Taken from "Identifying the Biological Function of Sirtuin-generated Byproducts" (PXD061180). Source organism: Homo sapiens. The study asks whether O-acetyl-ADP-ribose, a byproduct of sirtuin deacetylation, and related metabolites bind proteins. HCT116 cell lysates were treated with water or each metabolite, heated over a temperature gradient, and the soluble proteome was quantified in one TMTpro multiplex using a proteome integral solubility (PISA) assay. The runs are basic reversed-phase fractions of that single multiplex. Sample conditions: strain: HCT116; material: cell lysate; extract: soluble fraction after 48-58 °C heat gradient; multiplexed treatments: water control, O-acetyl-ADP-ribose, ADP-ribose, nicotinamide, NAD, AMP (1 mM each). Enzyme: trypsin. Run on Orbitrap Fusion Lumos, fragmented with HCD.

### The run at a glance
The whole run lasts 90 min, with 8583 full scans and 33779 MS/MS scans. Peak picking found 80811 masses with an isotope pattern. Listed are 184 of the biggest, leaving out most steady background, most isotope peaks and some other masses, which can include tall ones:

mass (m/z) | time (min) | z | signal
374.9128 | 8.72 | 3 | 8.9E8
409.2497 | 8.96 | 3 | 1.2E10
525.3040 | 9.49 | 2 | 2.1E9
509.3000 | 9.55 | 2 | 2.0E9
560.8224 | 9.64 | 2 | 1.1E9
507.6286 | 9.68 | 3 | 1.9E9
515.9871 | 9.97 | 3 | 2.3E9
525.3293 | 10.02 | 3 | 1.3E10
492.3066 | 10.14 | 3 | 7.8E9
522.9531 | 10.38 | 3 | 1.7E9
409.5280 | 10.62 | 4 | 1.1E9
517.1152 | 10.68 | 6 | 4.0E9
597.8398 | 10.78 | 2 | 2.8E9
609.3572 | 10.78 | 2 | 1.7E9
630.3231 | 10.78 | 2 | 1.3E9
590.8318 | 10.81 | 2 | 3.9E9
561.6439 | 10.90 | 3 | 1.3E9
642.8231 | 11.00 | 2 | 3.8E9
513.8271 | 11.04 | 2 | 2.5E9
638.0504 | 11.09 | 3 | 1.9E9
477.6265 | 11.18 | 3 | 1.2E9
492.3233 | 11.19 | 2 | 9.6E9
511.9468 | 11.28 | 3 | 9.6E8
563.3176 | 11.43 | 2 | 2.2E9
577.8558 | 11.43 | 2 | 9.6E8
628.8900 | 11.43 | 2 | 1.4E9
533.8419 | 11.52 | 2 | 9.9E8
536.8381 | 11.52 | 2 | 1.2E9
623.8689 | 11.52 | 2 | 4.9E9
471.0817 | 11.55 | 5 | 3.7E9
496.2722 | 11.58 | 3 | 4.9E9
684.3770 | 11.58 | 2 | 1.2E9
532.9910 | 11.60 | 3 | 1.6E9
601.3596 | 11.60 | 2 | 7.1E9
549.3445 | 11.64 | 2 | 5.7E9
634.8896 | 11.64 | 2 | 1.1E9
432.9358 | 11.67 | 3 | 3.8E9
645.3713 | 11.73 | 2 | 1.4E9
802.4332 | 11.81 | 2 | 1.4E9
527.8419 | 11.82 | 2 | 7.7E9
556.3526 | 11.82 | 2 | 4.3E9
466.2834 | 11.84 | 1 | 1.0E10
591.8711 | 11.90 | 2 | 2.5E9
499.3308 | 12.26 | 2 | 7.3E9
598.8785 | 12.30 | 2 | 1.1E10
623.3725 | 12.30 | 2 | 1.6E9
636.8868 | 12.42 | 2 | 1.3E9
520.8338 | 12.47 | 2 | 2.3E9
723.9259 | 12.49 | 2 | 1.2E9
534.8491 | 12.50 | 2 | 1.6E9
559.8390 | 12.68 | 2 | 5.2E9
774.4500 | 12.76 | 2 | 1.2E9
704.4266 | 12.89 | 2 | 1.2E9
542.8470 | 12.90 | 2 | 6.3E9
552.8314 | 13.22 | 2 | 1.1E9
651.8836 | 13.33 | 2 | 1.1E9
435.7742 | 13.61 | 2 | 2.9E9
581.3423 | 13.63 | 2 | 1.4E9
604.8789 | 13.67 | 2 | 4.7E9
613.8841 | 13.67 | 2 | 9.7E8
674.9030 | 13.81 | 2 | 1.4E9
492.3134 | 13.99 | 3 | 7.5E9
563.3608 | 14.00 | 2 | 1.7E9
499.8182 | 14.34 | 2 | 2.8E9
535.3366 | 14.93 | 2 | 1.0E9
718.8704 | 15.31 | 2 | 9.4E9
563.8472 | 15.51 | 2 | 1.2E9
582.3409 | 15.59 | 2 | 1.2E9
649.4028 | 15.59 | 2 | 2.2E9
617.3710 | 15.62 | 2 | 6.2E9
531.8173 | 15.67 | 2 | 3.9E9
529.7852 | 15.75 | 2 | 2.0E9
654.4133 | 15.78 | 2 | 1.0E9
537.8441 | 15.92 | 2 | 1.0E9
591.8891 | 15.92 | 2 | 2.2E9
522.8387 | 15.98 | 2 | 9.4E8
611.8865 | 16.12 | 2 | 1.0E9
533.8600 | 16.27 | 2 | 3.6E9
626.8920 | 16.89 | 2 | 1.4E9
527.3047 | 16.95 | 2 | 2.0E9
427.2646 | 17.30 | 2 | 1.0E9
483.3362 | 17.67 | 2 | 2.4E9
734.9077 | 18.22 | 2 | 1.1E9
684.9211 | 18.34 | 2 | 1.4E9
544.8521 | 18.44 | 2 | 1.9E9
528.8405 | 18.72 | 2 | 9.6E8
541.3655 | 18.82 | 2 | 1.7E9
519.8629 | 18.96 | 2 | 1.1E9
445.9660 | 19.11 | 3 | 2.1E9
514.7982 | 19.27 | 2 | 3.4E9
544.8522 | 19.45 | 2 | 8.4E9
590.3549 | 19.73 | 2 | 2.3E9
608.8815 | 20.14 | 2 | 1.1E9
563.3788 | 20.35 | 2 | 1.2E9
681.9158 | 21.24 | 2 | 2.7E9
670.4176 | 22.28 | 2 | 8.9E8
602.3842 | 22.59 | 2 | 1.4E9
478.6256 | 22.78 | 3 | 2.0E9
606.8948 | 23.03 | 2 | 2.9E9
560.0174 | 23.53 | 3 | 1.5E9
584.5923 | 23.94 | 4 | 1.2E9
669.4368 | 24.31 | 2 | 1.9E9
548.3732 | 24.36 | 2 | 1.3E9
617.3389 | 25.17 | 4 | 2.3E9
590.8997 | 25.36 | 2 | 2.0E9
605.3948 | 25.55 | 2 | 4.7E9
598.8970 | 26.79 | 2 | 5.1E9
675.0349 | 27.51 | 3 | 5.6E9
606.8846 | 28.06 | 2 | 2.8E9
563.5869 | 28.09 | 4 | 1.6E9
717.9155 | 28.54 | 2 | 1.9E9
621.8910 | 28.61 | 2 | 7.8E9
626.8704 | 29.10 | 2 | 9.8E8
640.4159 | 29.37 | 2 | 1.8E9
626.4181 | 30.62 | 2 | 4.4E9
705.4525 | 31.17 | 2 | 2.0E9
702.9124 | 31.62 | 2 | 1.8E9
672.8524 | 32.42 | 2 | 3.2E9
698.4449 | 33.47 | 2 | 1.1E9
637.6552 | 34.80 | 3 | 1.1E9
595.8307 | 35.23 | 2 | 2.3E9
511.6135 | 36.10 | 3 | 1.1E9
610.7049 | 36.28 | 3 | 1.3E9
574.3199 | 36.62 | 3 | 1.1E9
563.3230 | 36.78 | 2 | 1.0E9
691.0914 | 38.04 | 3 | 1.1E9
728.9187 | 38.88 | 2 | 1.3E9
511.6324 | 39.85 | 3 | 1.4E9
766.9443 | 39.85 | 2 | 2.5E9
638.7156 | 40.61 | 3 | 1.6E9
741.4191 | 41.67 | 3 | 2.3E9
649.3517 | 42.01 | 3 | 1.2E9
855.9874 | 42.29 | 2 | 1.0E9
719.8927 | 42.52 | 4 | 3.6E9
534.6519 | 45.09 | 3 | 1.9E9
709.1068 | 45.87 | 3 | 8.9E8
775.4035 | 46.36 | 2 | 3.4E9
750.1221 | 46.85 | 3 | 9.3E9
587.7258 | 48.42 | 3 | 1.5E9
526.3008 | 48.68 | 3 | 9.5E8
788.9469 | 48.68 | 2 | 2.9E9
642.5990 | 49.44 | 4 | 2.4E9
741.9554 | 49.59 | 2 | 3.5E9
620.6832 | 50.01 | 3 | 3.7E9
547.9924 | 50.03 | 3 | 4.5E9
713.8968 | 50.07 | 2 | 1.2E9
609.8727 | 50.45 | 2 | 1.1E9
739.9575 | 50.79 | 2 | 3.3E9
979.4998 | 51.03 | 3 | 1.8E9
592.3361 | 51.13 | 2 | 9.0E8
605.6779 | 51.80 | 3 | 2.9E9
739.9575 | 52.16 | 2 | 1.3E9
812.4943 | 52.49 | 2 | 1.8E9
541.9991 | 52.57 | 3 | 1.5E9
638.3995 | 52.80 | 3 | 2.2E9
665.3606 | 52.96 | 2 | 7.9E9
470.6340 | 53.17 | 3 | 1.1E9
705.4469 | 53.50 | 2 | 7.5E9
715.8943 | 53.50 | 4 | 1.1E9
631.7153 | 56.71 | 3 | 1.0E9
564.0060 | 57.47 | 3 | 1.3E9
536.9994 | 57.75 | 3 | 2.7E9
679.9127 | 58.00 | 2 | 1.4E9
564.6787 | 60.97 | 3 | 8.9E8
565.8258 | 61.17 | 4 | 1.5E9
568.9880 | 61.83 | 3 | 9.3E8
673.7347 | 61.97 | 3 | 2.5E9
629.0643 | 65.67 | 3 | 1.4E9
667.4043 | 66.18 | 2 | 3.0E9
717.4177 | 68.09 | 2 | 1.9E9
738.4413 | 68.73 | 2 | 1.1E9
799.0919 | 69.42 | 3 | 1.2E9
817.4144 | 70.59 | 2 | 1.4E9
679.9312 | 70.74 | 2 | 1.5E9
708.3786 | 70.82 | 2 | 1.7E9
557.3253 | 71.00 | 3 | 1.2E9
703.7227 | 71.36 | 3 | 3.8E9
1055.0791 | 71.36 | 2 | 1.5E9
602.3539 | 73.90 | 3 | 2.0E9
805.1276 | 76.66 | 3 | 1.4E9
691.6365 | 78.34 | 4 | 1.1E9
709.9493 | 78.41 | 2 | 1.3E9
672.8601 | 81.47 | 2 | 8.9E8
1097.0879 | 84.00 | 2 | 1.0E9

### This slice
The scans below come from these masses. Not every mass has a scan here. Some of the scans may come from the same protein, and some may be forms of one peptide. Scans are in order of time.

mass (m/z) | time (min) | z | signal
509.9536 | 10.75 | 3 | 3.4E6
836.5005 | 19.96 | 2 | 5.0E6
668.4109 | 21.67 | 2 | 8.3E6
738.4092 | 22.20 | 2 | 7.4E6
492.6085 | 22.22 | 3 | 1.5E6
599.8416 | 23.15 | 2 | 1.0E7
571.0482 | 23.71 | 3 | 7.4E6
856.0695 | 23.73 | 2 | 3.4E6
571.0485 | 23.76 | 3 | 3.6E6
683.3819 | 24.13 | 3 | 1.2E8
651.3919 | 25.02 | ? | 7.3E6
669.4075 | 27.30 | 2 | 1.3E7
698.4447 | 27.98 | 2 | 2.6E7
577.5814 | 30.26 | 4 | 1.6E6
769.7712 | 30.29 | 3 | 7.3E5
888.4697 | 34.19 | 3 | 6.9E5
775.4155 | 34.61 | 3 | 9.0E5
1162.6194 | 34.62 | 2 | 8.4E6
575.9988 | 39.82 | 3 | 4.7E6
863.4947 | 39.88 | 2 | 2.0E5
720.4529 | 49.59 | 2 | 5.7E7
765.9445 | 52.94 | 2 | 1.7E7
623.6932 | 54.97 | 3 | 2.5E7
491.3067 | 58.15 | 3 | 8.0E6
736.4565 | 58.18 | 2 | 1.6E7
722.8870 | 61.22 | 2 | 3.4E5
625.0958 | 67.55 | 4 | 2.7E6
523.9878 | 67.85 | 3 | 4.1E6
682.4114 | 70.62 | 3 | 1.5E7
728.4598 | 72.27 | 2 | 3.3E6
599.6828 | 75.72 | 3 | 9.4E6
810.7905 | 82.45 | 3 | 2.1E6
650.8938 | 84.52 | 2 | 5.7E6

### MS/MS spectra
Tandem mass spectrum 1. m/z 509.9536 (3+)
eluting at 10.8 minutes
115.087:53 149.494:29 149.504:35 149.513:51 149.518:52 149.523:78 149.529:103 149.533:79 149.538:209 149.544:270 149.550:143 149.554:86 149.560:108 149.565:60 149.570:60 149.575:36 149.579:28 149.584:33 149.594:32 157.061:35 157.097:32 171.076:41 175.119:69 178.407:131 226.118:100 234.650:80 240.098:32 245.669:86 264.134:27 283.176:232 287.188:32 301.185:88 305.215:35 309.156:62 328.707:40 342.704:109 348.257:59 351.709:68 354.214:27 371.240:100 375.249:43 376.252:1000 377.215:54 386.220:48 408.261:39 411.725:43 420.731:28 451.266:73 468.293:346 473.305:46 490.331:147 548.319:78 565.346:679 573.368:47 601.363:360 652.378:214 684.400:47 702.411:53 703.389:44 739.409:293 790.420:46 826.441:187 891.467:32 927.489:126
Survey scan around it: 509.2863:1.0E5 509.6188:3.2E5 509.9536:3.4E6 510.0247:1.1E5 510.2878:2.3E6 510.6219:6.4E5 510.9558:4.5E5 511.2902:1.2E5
Top hit: (tmtpro)-APQTSSSPPPVR
P(correct): 99%
Source protein: Serine/arginine repetitive matrix protein 1 (SRRM1, Q8IYB3)
Assignments:
175.119 → y1
226.118 → int(PQ)
234.650 → y4^2
283.176 → y5^2
305.215 → cleaved tag
348.257 → a1
354.214 → y3-NH3
371.240 → y3
376.252 → b1
451.266 → y4-NH3
468.293 → y4
473.305 → b2
548.319 → y5-NH3
565.346 → y5
573.368 → a3
601.363 → b3
652.378 → y6
684.400 → b4-H2O
702.411 → b4
739.409 → y7
826.441 → y8
927.489 → y9

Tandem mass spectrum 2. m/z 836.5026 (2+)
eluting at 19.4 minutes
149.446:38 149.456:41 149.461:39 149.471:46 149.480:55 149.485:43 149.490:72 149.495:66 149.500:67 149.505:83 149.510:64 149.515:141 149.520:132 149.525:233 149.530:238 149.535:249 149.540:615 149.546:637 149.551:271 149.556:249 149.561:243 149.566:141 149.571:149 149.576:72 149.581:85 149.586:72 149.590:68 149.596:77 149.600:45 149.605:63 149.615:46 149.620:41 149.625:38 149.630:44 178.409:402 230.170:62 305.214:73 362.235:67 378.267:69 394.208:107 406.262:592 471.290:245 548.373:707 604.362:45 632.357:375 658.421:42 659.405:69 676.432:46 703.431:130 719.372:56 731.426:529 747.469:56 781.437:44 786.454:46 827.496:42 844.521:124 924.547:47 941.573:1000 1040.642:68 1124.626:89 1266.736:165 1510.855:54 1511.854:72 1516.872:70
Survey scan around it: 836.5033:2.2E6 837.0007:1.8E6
Top hit: (tmtpro)-TPEVPPAQPK(tmtpro)
P(correct): 99%
Source protein: Protein PRRC2C (PRRC2C, Q9Y520)
Assignments:
305.214 → cleaved tag
378.267 → a1
394.208 → int(PPAQ)
406.262 → b1
471.290 → y6^2
548.373 → y2
604.362 → a3
632.357 → b3
658.421 → y3-H2O
659.405 → y3-NH3
676.432 → y3
703.431 → a4
731.426 → b4
747.469 → y4
827.496 → precursor-H2O^2
844.521 → y5
924.547 → y6-NH3
941.573 → y6
1040.642 → y7
1124.626 → b8
1266.736 → y9

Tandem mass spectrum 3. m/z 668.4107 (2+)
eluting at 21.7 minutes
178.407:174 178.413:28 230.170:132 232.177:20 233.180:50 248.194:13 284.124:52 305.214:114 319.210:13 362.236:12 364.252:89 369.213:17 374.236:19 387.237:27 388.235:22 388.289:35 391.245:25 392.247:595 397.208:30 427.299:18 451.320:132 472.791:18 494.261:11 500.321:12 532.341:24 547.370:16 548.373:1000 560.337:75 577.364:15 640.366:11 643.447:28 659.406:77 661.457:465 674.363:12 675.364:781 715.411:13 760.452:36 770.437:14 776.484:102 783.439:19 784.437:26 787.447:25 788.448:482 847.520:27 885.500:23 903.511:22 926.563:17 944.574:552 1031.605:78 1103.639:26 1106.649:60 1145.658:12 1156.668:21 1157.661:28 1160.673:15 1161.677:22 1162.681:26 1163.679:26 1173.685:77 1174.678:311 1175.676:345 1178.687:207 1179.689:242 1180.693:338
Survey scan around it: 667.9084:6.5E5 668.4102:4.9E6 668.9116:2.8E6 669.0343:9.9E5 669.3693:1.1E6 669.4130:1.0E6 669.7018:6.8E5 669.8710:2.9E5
Top hit: (tmtpro)-SPADLPK(tmtpro)
P(correct): 99%
Source protein: Cathepsin Z (CTSZ, Q9UBR2)
Assignments:
284.124 → int(PAD)
305.214 → cleaved tag
364.252 → a1
392.247 → b1
397.208 → int(PADL)
451.320 → y1
472.791 → y6^2
494.261 → int(PADLP)
532.341 → a3
548.373 → y2
560.337 → b3
643.447 → y3-H2O
659.406 → precursor-H2O^2
661.457 → y3
675.364 → b4
760.452 → a5
770.437 → b5-H2O
776.484 → y4
788.448 → b5
847.520 → y5
885.500 → b6
926.563 → y6-H2O
944.574 → y6

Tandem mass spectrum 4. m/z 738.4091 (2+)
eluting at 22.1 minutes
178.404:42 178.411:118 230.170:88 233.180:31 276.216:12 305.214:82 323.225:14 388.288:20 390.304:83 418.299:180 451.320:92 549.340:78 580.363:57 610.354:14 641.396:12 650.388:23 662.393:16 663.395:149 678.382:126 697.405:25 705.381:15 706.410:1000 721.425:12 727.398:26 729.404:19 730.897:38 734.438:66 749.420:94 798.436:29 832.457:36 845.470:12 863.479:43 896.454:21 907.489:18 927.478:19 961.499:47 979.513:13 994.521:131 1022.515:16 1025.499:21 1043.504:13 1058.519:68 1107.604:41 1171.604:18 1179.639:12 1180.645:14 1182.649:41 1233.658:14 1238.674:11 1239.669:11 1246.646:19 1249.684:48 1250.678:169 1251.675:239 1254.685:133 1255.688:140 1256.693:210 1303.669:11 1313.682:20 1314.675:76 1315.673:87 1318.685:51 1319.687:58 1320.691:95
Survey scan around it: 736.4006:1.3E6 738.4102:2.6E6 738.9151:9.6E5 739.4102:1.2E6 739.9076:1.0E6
Top hit: (tmtpro)-IMEAM(ox)EK(tmtpro)
P(correct): 99%
Source protein: Peptidyl-prolyl cis-trans isomerase NIMA-interacting 4 (PIN4, Q9Y237)
Assignments:
305.214 → cleaved tag
390.304 → a1
418.299 → b1
451.320 → y1
549.340 → b2
580.363 → y2
650.388 → a3
678.382 → b3
706.410 → precursor-CH4SO^2
721.425 → a4
727.398 → y3
729.404 → precursor-H2O^2
734.438 → y4-CH4SO
749.420 → b4
798.436 → y4
832.457 → b5-CH4SO
863.479 → y5-CH4SO
896.454 → b5
927.478 → y5
961.499 → b6-CH4SO
994.521 → y6-CH4SO
1025.499 → b6
1058.519 → y6

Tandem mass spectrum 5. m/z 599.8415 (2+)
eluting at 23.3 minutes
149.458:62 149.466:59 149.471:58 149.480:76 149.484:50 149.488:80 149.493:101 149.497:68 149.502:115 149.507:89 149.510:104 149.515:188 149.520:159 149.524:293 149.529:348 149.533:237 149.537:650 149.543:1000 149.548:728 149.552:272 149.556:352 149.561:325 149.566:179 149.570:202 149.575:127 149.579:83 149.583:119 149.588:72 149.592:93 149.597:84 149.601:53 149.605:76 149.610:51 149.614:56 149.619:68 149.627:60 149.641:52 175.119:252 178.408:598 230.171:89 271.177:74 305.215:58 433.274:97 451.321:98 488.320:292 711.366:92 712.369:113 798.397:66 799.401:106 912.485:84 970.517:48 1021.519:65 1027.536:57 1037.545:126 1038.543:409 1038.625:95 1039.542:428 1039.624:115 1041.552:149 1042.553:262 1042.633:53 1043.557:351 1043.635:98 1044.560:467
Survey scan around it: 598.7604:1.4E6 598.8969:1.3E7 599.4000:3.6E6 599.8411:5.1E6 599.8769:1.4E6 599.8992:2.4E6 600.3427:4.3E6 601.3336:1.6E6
Top hit: (tmtpro)-QYDSLLR
P(correct): 70%
Other candidates: (tmtpro)-QYDSILR, 15%
Mass alone cannot separate the I and L versions.
Source protein: GTP-binding protein 1 (GTPBP1, O00178) (or a close relative)
Assignments (first sequence):
175.119 → y1
271.177 → y2-NH3
305.215 → cleaved tag
433.274 → b1
488.320 → y4
711.366 → b3
798.397 → b4

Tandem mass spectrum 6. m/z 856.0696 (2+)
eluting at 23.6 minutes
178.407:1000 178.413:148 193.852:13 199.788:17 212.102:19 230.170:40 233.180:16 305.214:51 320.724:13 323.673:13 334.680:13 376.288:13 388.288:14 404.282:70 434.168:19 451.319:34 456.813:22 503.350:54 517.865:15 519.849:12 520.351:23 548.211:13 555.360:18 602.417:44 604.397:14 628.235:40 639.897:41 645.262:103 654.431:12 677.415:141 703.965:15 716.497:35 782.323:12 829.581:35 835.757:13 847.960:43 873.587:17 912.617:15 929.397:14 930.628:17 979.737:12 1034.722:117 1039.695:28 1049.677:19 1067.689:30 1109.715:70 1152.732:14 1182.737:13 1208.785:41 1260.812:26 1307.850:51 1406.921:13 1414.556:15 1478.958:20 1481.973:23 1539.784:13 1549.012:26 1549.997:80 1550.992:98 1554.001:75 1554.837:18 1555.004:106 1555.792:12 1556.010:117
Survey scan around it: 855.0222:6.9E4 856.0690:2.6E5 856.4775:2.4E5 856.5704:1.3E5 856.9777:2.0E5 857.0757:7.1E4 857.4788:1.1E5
Top hit: (tmtpro)-VVVK(tmtpro)PEK(tmtpro)
P(correct): 95%
Source protein: Protein PRRC2C (PRRC2C, Q9Y520)
Assignments:
305.214 → cleaved tag
376.288 → a1
404.282 → b1
451.319 → y1
503.350 → b2
517.865 → b4^2
555.360 → y4^2
602.417 → b3
654.431 → y6^2
677.415 → y3
1034.722 → b4
1109.715 → y4
1208.785 → y5
1260.812 → b6
1307.850 → y6

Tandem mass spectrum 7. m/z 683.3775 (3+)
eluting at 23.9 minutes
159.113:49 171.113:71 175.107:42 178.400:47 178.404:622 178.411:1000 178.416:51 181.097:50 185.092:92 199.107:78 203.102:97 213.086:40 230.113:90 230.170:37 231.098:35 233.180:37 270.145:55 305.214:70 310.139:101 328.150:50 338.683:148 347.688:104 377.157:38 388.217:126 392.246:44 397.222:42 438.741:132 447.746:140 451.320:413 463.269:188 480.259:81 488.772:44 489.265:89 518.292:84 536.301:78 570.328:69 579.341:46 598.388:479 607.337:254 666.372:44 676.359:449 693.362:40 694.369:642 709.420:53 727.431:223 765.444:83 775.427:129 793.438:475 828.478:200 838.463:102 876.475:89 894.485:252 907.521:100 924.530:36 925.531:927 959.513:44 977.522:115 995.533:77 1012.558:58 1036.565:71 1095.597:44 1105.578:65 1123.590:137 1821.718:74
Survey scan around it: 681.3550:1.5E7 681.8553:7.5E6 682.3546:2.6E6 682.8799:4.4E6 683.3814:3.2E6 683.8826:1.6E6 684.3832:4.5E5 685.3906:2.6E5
Top hit: (tmtpro)-SSGASVTTQPTEFK(tmtpro)
P(correct): 99%
Source protein: Polymerase delta-interacting protein 3 (POLDIP3, Q9BY77)
Assignments:
171.113 → int(PT-CO)
175.107 → int(TT-CO)
181.097 → int(PT-H2O)
185.092 → int(TT-H2O)
199.107 → int(PT)
203.102 → int(TT)
213.086 → int(TE-H2O)
230.113 → int(TQ)
231.098 → int(TE)
305.214 → cleaved tag
310.139 → int(PTE-H2O)
328.150 → int(PTE)
392.246 → b1
451.320 → y1
463.269 → y5^2
518.292 → b3-H2O
536.301 → b3
579.341 → a4
598.388 → y2
607.337 → b4
666.372 → a5
676.359 → b5-H2O
694.369 → b5
709.420 → y3-H2O
727.431 → y3
765.444 → a6
775.427 → b6-H2O
793.438 → b6
828.478 → y4
876.475 → b7-H2O
894.485 → b7
907.521 → y5-H2O
925.531 → y5
977.522 → b8-H2O
995.533 → b8
1036.565 → y6-NH3
1095.597 → a9
1105.578 → b9-H2O
1123.590 → b9

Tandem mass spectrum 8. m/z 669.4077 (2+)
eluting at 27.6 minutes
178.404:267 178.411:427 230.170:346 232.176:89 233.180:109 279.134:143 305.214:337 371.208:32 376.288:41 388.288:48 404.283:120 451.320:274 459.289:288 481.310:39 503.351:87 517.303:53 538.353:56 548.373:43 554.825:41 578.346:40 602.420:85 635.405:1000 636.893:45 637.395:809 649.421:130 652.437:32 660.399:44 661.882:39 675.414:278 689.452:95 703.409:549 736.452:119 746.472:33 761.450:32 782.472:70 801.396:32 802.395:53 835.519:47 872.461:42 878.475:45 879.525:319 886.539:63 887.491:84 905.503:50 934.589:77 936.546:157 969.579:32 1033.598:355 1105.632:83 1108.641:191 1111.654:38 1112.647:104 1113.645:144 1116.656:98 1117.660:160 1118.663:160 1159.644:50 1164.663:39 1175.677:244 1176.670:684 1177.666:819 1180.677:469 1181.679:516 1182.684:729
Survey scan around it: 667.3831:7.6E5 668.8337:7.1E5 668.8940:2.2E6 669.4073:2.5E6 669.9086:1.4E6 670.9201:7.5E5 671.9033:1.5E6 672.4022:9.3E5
Top hit: (tmtpro)-PGPFPSK(tmtpro)
P(correct): 99%
Source protein: Protein PRRC2C (PRRC2C, Q9Y520)
Assignments:
305.214 → cleaved tag
451.320 → y1
459.289 → b2
538.353 → y2
635.405 → y3
660.399 → precursor-H2O^2
675.414 → a4
703.409 → b4
782.472 → y4
879.525 → y5
887.491 → b6
936.546 → y6

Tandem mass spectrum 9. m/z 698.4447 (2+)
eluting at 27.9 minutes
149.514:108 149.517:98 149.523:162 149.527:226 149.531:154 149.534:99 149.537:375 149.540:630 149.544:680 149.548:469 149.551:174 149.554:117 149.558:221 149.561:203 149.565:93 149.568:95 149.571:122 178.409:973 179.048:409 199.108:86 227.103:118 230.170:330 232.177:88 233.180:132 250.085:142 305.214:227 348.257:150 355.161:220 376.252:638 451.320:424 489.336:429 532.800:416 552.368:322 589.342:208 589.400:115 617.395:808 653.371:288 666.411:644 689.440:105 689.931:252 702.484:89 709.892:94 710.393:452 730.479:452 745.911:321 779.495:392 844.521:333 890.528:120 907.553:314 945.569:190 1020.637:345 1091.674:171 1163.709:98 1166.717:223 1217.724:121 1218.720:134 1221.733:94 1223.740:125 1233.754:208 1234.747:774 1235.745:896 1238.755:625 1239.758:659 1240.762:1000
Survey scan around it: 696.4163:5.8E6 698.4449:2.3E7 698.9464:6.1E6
Top hit: (tmtpro)-ALQINTK(tmtpro)
P(correct): 99%
Source protein: F-actin-uncapping protein LRRC16A (CARMIL1, Q5VZK9)
Assignments:
305.214 → cleaved tag
348.257 → a1
376.252 → b1
451.320 → y1
489.336 → b2
552.368 → y2
589.400 → a3
617.395 → b3
666.411 → y3
689.440 → precursor-H2O^2
689.931 → precursor-NH3^2
702.484 → a4
730.479 → b4
779.495 → y4
844.521 → b5
890.528 → y5-NH3
907.553 → y5
945.569 → b6
1020.637 → y6

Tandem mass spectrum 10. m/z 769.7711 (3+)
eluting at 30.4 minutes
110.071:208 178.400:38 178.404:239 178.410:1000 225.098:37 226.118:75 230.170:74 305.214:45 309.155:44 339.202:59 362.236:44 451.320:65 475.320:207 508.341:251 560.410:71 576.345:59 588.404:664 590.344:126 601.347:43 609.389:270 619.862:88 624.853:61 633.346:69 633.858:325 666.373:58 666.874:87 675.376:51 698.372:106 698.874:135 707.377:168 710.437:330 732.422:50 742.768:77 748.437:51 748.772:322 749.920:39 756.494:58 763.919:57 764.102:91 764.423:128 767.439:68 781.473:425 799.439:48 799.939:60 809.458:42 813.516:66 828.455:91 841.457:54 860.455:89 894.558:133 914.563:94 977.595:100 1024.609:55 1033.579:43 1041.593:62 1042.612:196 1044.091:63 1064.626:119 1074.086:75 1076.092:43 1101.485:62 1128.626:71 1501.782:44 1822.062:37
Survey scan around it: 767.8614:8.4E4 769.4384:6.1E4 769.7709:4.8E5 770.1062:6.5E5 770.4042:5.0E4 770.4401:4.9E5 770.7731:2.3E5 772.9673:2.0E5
Top hit: (tmtpro)-GLIPAGTQHSM(ox)IATTGK(tmtpro)
P(correct): 99%
Source protein: Protein PRRC2C (PRRC2C, Q9Y520)
Assignments:
110.071 → imm H
225.098 → int(HS)
226.118 → int(PAG)
305.214 → cleaved tag
339.202 → int(IPAG)
362.236 → b1
451.320 → y1
475.320 → b2
508.341 → y2
560.410 → a3
588.404 → b3
590.344 → b9^2
601.347 → y9-CH4SO^2
609.389 → y3
624.853 → b10-H2O^2
633.346 → y9^2
633.858 → b10^2
698.372 → b11-H2O^2
698.874 → b11-H2O^2 iso1
707.377 → b11^2
710.437 → y4
748.437 → precursor-CH4SO^3
756.494 → b5
763.919 → b12^2
764.102 → precursor-NH3^3
781.473 → y5
799.439 → b13^2
799.939 → b13^2 iso1
813.516 → b6
828.455 → y14-CH4SO^2
860.455 → y14^2
894.558 → y6
914.563 → b7
977.595 → y7-CH4SO
1024.609 → b8-H2O
1041.593 → y7
1042.612 → b8
1064.626 → y8-CH4SO
1128.626 → y8

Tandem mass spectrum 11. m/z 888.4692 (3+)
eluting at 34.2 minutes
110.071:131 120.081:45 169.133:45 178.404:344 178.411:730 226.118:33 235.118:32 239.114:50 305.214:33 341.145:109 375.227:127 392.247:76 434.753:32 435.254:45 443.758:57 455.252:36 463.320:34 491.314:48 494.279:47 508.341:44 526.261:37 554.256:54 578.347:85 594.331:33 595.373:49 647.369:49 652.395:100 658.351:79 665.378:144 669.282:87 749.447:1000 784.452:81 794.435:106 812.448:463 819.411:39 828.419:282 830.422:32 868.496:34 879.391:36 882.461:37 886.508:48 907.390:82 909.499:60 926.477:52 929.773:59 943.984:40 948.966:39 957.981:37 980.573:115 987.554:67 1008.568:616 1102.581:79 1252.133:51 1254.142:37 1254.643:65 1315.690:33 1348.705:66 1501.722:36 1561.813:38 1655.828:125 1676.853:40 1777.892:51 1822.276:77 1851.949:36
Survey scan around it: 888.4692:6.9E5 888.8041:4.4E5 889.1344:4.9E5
Top hit: (tmtpro)-SVSSFPVPQDNVDTHPGSGK(tmtpro)
P(correct): 99%
Source protein: Autophagy-related protein 16-1 (ATG16L1, Q676U5)
Assignments:
110.071 → imm H
120.081 → imm F
226.118 → int(PQ)
235.118 → int(HP)
239.114 → int(TH)
305.214 → cleaved tag
341.145 → int(PQD)
375.227 → y5^2
392.247 → b1
434.753 → y6-H2O^2
443.758 → y6^2
463.320 → a2
491.314 → b2
494.279 → y7^2
508.341 → y2
554.256 → int(PQDNV)
578.347 → b3
595.373 → y3
647.369 → b4-H2O
652.395 → y4
658.351 → y10^2
665.378 → b4
669.282 → int(PQDNVD)
749.447 → y5
784.452 → a5
794.435 → b5-H2O
812.448 → b5
819.411 → y13-H2O^2
828.419 → y13^2
868.496 → y6-H2O
882.461 → precursor-H2O^3
886.508 → y6
909.499 → b6
926.477 → y15^2
948.966 → b15-H2O^2
957.981 → b15^2
980.573 → a7
987.554 → y7
1008.568 → b7
1102.581 → y8
1315.690 → y10
1348.705 → b10
1561.813 → b12
1655.828 → y13
1676.853 → b13
1777.892 → b14
1851.949 → y15

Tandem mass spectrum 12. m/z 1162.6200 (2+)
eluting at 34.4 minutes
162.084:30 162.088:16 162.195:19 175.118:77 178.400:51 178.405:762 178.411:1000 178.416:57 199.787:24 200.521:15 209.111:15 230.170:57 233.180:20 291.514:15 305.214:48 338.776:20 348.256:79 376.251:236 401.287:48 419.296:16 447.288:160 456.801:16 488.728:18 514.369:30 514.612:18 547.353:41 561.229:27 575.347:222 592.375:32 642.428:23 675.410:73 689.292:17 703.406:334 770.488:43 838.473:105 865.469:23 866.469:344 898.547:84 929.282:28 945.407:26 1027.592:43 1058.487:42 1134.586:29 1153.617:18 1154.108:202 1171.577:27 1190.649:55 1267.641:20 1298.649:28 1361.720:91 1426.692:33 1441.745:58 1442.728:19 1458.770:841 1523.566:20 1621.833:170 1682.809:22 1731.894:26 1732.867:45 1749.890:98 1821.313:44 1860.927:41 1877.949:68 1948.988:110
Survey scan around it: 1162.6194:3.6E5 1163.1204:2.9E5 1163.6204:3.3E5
Top hit: (tmtpro)-AAQQYPGNYEQQQILIR
P(correct): 99%
Source protein: Golgi resident protein GCP60 (ACBD3, Q9H3P7)
Assignments:
175.118 → y1
305.214 → cleaved tag
348.256 → a1
376.251 → b1
401.287 → y3
419.296 → a2
447.288 → b2
514.369 → y4
547.353 → a3
561.229 → int(PGNYE)
575.347 → b3
642.428 → y5
675.410 → a4
689.292 → int(PGNYEQ)
703.406 → b4
770.488 → y6
838.473 → a5
866.469 → b5
898.547 → y7
1027.592 → y8
1134.586 → b8
1153.617 → precursor-H2O^2
1154.108 → precursor-NH3^2
1190.649 → y9
1361.720 → y11
1426.692 → b10
1441.745 → y12-NH3
1458.770 → y12
1621.833 → y13
1682.809 → b12
1731.894 → y14-H2O
1732.867 → y14-NH3
1749.890 → y14
1860.927 → y15-NH3
1877.949 → y15
1948.988 → y16

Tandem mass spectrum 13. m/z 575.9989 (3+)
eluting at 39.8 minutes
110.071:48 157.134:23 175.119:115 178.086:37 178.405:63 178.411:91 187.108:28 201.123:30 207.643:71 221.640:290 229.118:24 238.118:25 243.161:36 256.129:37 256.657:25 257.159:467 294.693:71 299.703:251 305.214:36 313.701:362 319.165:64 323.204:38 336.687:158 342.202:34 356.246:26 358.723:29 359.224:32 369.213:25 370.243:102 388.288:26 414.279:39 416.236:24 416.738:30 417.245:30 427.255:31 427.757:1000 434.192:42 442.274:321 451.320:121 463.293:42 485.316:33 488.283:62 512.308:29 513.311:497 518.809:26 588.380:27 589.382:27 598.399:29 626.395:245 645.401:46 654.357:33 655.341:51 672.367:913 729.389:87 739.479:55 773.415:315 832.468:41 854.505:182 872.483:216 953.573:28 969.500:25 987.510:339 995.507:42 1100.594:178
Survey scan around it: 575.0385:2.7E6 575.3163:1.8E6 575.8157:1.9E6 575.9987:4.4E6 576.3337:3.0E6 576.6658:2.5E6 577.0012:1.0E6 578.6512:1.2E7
Top hit: (tmtpro)-HALLDVTPSAIER
P(correct): 99%
Source protein: Tight junction protein ZO-3 (TJP3, O95049)
Assignments:
110.071 → imm H
175.119 → y1
201.123 → int(VT)
221.640 → b1^2
229.118 → int(LD)
238.118 → int(PSA-H2O)
256.129 → int(PSA)
257.159 → b2^2
305.214 → cleaved tag
313.701 → b3^2
336.687 → y6^2
342.202 → int(LLD)
369.213 → int(PSAI)
370.243 → b4^2
414.279 → a1
417.245 → y3
427.757 → b5^2
442.274 → b1
485.316 → a2
488.283 → y4
513.311 → b2
518.809 → b7-H2O^2
598.399 → a3
626.395 → b3
654.357 → y6-H2O
655.341 → y6-NH3
672.367 → y6
739.479 → b4
773.415 → y7
854.505 → b5
872.483 → y8
953.573 → b6
969.500 → y9-H2O
987.510 → y9
1100.594 → y10

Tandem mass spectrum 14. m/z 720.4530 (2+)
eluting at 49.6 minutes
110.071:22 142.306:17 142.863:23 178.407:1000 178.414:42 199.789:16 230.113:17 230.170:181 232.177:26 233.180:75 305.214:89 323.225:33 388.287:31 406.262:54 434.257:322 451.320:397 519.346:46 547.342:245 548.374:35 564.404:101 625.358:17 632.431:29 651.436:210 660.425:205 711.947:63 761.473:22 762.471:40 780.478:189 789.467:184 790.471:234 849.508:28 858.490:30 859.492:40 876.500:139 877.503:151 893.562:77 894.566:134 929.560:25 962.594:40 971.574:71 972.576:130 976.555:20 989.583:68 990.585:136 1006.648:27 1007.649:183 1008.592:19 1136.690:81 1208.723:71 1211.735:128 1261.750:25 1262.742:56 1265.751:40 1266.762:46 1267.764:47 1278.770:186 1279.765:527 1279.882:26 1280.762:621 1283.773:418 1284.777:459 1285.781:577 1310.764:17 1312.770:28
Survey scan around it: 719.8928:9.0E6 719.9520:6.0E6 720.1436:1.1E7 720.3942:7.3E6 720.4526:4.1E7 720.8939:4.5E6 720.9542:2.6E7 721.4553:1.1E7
Top hit: (tmtpro)-ELIESIK(tmtpro)
P(correct): 70%
Other candidates: (tmtpro)-EILESLK(tmtpro), 25%
Mass alone cannot separate the I and L versions.
Source protein: F-actin-uncapping protein LRRC16A (CARMIL1, Q5VZK9) (or a close relative)
Assignments (first sequence):
305.214 → cleaved tag
406.262 → a1
434.257 → b1
451.320 → y1
519.346 → a2
547.342 → b2
564.404 → y2
632.431 → a3
651.436 → y3
660.425 → b3
761.473 → a4
762.471 → y4-H2O
780.478 → y4
789.467 → b4
858.490 → b5-H2O
876.500 → b5
877.503 → b5 iso1
893.562 → y5
971.574 → b6-H2O
989.583 → b6
1006.648 → y6

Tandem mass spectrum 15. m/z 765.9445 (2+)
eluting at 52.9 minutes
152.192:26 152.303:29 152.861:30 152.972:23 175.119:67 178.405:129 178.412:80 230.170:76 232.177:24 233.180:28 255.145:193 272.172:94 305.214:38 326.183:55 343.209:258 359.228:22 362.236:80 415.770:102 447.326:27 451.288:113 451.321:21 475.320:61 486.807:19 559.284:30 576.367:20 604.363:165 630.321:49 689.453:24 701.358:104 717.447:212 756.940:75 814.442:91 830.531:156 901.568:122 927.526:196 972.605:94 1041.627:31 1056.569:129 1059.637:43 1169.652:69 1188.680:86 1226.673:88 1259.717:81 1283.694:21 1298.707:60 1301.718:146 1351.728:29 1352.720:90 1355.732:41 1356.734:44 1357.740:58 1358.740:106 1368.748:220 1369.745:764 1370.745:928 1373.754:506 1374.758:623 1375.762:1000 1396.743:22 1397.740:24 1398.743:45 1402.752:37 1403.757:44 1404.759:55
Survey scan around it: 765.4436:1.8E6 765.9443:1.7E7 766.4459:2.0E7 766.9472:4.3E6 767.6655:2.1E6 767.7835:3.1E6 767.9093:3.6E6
Top hit: (tmtpro)-GLELLAASEAPR
P(correct): 99%
Source protein: Active regulator of SIRT1 (RPS19BP1, Q86WX3)
Assignments:
175.119 → y1
255.145 → y2-NH3
272.172 → y2
305.214 → cleaved tag
326.183 → y3-NH3
343.209 → y3
362.236 → b1
447.326 → a2
475.320 → b2
559.284 → y5
576.367 → a3
604.363 → b3
630.321 → y6
689.453 → a4
701.358 → y7
717.447 → b4
756.940 → precursor-H2O^2
814.442 → y8
830.531 → b5
901.568 → b6
927.526 → y9
972.605 → b7
1041.627 → b8-H2O
1056.569 → y10
1059.637 → b8
1169.652 → y11
1188.680 → b9
1259.717 → b10

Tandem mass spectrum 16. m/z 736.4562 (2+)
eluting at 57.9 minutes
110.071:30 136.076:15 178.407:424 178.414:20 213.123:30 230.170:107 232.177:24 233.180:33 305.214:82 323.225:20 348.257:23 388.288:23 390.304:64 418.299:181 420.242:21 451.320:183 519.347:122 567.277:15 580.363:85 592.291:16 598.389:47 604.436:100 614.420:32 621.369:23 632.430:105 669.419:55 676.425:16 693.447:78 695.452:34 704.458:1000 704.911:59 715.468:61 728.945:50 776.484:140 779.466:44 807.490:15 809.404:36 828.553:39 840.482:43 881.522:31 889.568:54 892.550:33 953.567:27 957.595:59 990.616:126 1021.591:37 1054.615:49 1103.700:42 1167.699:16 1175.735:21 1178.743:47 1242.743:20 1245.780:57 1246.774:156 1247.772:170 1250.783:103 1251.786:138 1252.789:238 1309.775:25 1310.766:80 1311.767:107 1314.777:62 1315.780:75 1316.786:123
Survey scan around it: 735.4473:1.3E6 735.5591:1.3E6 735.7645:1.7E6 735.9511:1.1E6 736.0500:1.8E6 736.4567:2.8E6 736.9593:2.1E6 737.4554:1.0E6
Top hit: (tmtpro)-LTIM(ox)LEK(tmtpro)
P(correct): 99%
Source protein: 3'-5' exoribonuclease 1 (ERI1, Q8IV48)
Assignments:
305.214 → cleaved tag
390.304 → a1
418.299 → b1
451.320 → y1
519.347 → b2
580.363 → y2
604.436 → a3
614.420 → b3-H2O
632.430 → b3
676.425 → y3-NH3
693.447 → y3
704.458 → precursor-CH4SO^2
715.468 → b4-CH4SO
776.484 → y4-CH4SO
779.466 → b4
828.553 → b5-CH4SO
840.482 → y4
889.568 → y5-CH4SO
892.550 → b5
953.567 → y5
957.595 → b6-CH4SO
990.616 → y6-CH4SO
1021.591 → b6
1054.615 → y6

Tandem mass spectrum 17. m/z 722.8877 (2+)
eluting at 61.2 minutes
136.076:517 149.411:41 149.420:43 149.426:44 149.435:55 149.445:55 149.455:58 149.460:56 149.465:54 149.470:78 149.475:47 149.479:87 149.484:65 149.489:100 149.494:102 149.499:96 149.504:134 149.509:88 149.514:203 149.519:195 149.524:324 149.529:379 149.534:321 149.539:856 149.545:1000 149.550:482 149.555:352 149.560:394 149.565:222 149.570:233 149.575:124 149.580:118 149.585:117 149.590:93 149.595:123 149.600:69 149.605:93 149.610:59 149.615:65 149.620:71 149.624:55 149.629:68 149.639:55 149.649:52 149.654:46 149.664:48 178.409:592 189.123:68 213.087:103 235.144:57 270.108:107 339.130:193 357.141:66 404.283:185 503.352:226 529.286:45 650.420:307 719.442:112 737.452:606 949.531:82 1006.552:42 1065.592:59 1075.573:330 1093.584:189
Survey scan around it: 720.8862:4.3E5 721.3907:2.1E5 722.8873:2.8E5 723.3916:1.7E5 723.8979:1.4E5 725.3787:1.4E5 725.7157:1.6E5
Top hit: (tmtpro)-VVFSPDGSYVA
P(correct): 99%
Source protein: Autophagy-related protein 16-1 (ATG16L1, Q676U5)
Assignments:
136.076 → imm Y
189.123 → y2
270.108 → int(PDG)
357.141 → int(SPDG)
404.283 → b1
503.352 → b2
650.420 → b3
719.442 → b4-H2O
737.452 → b4
949.531 → b6
1006.552 → b7
1065.592 → a8
1075.573 → b8-H2O
1093.584 → b8

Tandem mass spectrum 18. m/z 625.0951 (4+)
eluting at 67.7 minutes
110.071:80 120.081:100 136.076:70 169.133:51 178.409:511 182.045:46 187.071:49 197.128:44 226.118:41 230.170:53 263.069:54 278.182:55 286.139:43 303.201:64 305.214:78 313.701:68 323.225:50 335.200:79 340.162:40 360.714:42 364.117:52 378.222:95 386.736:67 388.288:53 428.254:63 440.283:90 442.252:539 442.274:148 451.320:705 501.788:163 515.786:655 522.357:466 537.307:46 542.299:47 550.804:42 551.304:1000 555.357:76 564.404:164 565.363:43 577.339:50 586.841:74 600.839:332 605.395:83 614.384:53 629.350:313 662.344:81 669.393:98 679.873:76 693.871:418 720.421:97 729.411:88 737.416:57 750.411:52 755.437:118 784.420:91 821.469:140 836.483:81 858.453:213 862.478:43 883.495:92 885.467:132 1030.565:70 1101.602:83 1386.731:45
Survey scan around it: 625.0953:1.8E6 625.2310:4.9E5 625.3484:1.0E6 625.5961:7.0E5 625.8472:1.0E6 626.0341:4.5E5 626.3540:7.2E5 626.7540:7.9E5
Top hit: (tmtpro)-HLAEQFAVGEIITDM(ox)AK(tmtpro)
P(correct): 99%
Source protein: Serine/threonine-protein kinase VRK1 (VRK1, Q99986)
Assignments:
110.071 → imm H
120.081 → imm F
187.071 → int(GE)
263.069 → int(DM(ox))
278.182 → b2^2
286.139 → int(VGE)
303.201 → y3-CH4SO^2
305.214 → cleaved tag
313.701 → b3^2
335.200 → y3^2
364.117 → int(TDM(ox))
378.222 → b4^2
442.252 → b5^2
442.274 → b1
451.320 → y1
515.786 → b6^2
522.357 → y2
542.299 → b7-H2O^2
551.304 → b7^2
555.357 → b2
600.839 → b8^2
605.395 → y3-CH4SO
629.350 → b9^2
669.393 → y3
693.871 → b10^2
720.421 → y4-CH4SO
750.411 → b11^2
755.437 → b4
784.420 → y4
821.469 → y5-CH4SO
883.495 → b5
885.467 → y5
1030.565 → b6
1101.602 → b7
1386.731 → b10

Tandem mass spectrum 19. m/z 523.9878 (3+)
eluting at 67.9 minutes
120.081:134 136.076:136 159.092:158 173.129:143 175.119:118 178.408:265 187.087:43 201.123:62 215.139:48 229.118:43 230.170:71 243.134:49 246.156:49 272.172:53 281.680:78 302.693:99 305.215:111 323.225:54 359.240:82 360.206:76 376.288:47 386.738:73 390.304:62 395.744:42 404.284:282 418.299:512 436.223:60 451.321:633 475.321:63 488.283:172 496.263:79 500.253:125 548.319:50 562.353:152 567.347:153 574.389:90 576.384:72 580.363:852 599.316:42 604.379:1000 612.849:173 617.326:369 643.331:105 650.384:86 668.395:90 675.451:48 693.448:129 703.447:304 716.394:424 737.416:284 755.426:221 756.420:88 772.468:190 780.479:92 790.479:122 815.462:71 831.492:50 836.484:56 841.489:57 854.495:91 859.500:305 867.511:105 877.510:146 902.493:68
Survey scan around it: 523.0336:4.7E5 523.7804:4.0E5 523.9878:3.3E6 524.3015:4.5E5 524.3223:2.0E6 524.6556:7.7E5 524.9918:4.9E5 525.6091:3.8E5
Top hit: (tmtpro)-LWVSSLEK(tmtpro)
P(correct): 99%
Source protein: Cyclic AMP-dependent transcription factor ATF-7 (ATF7, P17544)
Assignments:
159.092 → imm W
173.129 → int(SL-CO)
201.123 → int(SL)
215.139 → int(LE-CO)
243.134 → int(LE)
281.680 → y2-H2O^2
305.215 → cleaved tag
390.304 → a1
418.299 → b1
451.321 → y1
562.353 → y2-H2O
576.384 → a2
580.363 → y2
604.379 → b2
675.451 → a3
693.448 → y3
703.447 → b3
772.468 → b4-H2O
780.479 → y4
790.479 → b4
859.500 → b5-H2O
867.511 → y5
877.510 → b5

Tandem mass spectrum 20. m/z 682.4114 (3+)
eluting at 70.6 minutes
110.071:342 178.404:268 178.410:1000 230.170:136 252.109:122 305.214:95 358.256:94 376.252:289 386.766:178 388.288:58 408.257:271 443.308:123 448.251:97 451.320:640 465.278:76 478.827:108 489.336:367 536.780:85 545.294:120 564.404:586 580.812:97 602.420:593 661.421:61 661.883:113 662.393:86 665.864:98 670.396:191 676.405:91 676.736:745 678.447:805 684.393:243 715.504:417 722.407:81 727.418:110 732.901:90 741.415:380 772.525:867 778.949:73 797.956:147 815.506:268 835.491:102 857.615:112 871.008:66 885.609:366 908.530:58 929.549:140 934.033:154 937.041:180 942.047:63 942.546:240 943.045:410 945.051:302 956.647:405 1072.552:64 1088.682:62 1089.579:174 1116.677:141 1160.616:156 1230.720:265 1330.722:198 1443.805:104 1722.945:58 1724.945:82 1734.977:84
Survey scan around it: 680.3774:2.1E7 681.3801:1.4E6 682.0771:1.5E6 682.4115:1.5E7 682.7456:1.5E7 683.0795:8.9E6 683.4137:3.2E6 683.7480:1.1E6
Top hit: (tmtpro)-ALLLGLAC(cam)NHNLK(tmtpro)
P(correct): 99%
Source protein: F-actin-uncapping protein LRRC16A (CARMIL1, Q5VZK9)
Assignments:
110.071 → imm H
252.109 → int(NH)
305.214 → cleaved tag
376.252 → b1
408.257 → y4^2
451.320 → y1
465.278 → y5^2
489.336 → b2
536.780 → y6-NH3^2
545.294 → y6^2
564.404 → y2
580.812 → y7^2
602.420 → b3
661.421 → y3-NH3
665.864 → y9^2
676.405 → precursor-H2O^3
676.736 → precursor-NH3^3
678.447 → y3
684.393 → b10^2
715.504 → b4
722.407 → y10^2
732.901 → b11-NH3^2
741.415 → b11^2
772.525 → b5
778.949 → y11^2
797.956 → b12^2
815.506 → y4
835.491 → y12^2
857.615 → a6
885.609 → b6
929.549 → y5
956.647 → b7
1072.552 → y6-NH3
1088.682 → a8
1089.579 → y6
1116.677 → b8
1160.616 → y7
1230.720 → b9
1330.722 → y9
1443.805 → y10

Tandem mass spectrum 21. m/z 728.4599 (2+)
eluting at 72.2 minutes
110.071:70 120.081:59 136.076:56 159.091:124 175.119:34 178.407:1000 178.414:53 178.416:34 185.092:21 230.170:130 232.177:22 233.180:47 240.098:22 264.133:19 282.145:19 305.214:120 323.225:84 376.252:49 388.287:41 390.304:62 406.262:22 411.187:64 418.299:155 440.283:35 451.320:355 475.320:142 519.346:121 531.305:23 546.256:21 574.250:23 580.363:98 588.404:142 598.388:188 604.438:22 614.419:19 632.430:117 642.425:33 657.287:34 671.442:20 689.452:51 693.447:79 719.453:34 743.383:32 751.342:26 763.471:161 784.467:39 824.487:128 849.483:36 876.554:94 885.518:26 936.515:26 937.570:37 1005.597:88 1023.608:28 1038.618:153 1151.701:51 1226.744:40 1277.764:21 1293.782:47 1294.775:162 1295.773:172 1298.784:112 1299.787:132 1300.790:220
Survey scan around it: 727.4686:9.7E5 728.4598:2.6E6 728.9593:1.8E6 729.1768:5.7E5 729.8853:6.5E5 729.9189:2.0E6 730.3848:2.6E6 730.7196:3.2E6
Against scan 16, this peptide measures about 15.99 Da lighter. Shared peaks include that scan's b1, b2, b3, y1, y2 and y3. Moved by the same mass: that scan's b4 to 763.471, b5 to 876.554, b6 to 1005.597, y4 to 824.487, y5 to 937.570.
Top hit: (tmtpro)-LTIMLEK(tmtpro)
P(correct): 99%
Source protein: 3'-5' exoribonuclease 1 (ERI1, Q8IV48)
Assignments:
305.214 → cleaved tag
390.304 → a1
418.299 → b1
451.320 → y1
519.346 → b2
580.363 → y2
604.438 → a3
614.419 → b3-H2O
632.430 → b3
693.447 → y3
719.453 → precursor-H2O^2
763.471 → b4
824.487 → y4
876.554 → b5
937.570 → y5
1005.597 → b6
1038.618 → y6

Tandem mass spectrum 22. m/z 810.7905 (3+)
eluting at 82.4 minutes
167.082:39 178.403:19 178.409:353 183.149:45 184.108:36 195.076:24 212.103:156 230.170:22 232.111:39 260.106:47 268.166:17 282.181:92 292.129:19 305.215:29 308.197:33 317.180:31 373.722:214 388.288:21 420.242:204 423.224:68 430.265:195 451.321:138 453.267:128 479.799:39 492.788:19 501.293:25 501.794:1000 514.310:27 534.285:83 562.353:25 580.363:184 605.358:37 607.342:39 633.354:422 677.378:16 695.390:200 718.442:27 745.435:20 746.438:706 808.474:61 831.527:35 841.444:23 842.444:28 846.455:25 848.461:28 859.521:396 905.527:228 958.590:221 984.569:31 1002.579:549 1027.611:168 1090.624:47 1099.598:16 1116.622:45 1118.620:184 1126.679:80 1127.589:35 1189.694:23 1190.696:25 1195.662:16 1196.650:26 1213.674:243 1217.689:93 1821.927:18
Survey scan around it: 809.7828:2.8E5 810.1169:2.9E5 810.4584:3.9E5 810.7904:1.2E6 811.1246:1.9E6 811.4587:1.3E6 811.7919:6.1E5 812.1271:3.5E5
Top hit: (tmtpro)-N(deam)NVLIVC(cam)VPNPPIDEK(tmtpro)
P(correct): 95%
Source protein: Nuclear pore complex protein Nup50 (NUP50, Q9UKX7)
Assignments:
184.108 → int(PN-CO)
212.103 → int(PN)
232.111 → int(VC(cam)-CO)
260.106 → int(VC(cam))
305.215 → cleaved tag
308.197 → int(PPI)
420.242 → b1
423.224 → int(PPID)
451.321 → y1
453.267 → y5^2
492.788 → y6-H2O^2
501.794 → y6^2
534.285 → b2
562.353 → y2-H2O
580.363 → y2
605.358 → a3
607.342 → y8^2
633.354 → b3
677.378 → y3-H2O
695.390 → y3
718.442 → a4
746.438 → b4
808.474 → y4
831.527 → a5
859.521 → b5
905.527 → y5
958.590 → b6
984.569 → y6-H2O
1002.579 → y6
1090.624 → a7
1099.598 → y7-NH3
1116.622 → y7
1118.620 → b7
1189.694 → a8
1190.696 → a8 iso1
1195.662 → y8-H2O
1196.650 → y8-NH3
1213.674 → y8
1217.689 → b8

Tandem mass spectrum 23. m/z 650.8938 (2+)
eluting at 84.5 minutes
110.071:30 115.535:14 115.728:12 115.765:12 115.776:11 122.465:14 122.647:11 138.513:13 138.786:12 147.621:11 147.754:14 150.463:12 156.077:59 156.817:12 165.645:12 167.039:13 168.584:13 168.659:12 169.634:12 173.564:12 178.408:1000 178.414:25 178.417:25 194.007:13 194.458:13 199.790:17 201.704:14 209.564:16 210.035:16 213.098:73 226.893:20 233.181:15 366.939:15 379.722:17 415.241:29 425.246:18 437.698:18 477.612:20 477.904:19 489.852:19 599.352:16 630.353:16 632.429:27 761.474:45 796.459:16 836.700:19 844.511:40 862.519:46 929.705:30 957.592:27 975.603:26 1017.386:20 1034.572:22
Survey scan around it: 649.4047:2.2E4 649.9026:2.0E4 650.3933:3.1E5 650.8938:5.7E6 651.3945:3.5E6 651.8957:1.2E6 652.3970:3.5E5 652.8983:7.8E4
Top hit: (tmtpro)-TLLETLLGH
P(correct): 99%
Source protein: Protocadherin-1 (PCDH1, Q08174)
Assignments:
110.071 → imm H
156.077 → y1
213.098 → y2
632.429 → b3
761.474 → b4
844.511 → b5-H2O
862.519 → b5
957.592 → b6-H2O
975.603 → b6

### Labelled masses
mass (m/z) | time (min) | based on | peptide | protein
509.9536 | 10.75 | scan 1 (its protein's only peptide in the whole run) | (tmtpro)-APQTSSSPPPVR | SRRM1 (rests on one peptide)
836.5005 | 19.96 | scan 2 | (tmtpro)-TPEVPPAQPK(tmtpro) | PRRC2C
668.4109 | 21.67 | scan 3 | (tmtpro)-SPADLPK(tmtpro) | CTSZ
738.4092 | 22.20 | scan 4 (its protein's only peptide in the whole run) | (tmtpro)-IMEAM(ox)EK(tmtpro) | PIN4 (rests on one peptide)
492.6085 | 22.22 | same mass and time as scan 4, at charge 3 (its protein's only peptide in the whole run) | (tmtpro)-IMEAM(ox)EK(tmtpro) | PIN4 (rests on one peptide)
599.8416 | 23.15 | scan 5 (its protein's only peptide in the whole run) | (tmtpro)-QYDSLLR (I or L uncertain) | GTPBP1 (or a close relative) (rests on one peptide)
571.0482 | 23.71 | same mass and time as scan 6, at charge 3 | (tmtpro)-VVVK(tmtpro)PEK(tmtpro) | PRRC2C
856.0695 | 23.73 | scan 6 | (tmtpro)-VVVK(tmtpro)PEK(tmtpro) | PRRC2C
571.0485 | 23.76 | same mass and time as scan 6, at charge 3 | (tmtpro)-VVVK(tmtpro)PEK(tmtpro) | PRRC2C
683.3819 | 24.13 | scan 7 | (tmtpro)-SSGASVTTQPTEFK(tmtpro) | POLDIP3
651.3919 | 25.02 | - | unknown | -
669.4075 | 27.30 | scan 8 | (tmtpro)-PGPFPSK(tmtpro) | PRRC2C
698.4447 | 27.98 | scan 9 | (tmtpro)-ALQINTK(tmtpro) | CARMIL1
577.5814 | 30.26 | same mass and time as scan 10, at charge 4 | (tmtpro)-GLIPAGTQHSM(ox)IATTGK(tmtpro) | PRRC2C
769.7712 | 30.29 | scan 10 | (tmtpro)-GLIPAGTQHSM(ox)IATTGK(tmtpro) | PRRC2C
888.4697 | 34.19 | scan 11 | (tmtpro)-SVSSFPVPQDNVDTHPGSGK(tmtpro) | ATG16L1
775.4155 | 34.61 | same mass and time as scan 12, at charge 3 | (tmtpro)-AAQQYPGNYEQQQILIR | ACBD3
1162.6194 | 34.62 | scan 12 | (tmtpro)-AAQQYPGNYEQQQILIR | ACBD3
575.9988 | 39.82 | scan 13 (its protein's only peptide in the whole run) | (tmtpro)-HALLDVTPSAIER | TJP3 (rests on one peptide)
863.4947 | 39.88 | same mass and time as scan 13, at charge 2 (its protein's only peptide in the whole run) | (tmtpro)-HALLDVTPSAIER | TJP3 (rests on one peptide)
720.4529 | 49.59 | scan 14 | (tmtpro)-ELIESIK(tmtpro) (I or L uncertain) | CARMIL1 (or a close relative)
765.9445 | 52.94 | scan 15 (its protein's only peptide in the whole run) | (tmtpro)-GLELLAASEAPR | RPS19BP1 (rests on one peptide)
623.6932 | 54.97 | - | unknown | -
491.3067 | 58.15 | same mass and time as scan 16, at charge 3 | (tmtpro)-LTIM(ox)LEK(tmtpro) | ERI1
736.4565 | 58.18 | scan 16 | (tmtpro)-LTIM(ox)LEK(tmtpro) | ERI1
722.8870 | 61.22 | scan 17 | (tmtpro)-VVFSPDGSYVA | ATG16L1
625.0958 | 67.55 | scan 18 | (tmtpro)-HLAEQFAVGEIITDM(ox)AK(tmtpro) | VRK1
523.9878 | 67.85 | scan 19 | (tmtpro)-LWVSSLEK(tmtpro) | ATF7
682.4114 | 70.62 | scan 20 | (tmtpro)-ALLLGLAC(cam)NHNLK(tmtpro) | CARMIL1
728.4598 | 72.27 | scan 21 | (tmtpro)-LTIMLEK(tmtpro) | ERI1
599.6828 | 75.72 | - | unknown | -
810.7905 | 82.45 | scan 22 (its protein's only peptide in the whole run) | (tmtpro)-N(deam)NVLIVC(cam)VPNPPIDEK(tmtpro) | NUP50 (rests on one peptide)
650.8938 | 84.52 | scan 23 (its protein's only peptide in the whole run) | (tmtpro)-TLLETLLGH | PCDH1 (rests on one peptide)

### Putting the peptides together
- Scans 2, 6, 8 and 10: 4 peptides of Protein PRRC2C (PRRC2C, Q9Y520). These scans cover residues 96-105, 429-435, 1046-1052 and 2638-2654 of its 2896 residues.
- Scans 9, 14 and 20: 3 peptides of F-actin-uncapping protein LRRC16A (CARMIL1, Q5VZK9). These scans cover residues 11-17, 443-455 and 594-600 of its 1371 residues. 1 of the peptides could also come from a close relative.
- Scans 11 and 17: 2 peptides of Autophagy-related protein 16-1 (ATG16L1, Q676U5). These scans cover residues 287-306 and 540-550 of its 607 residues.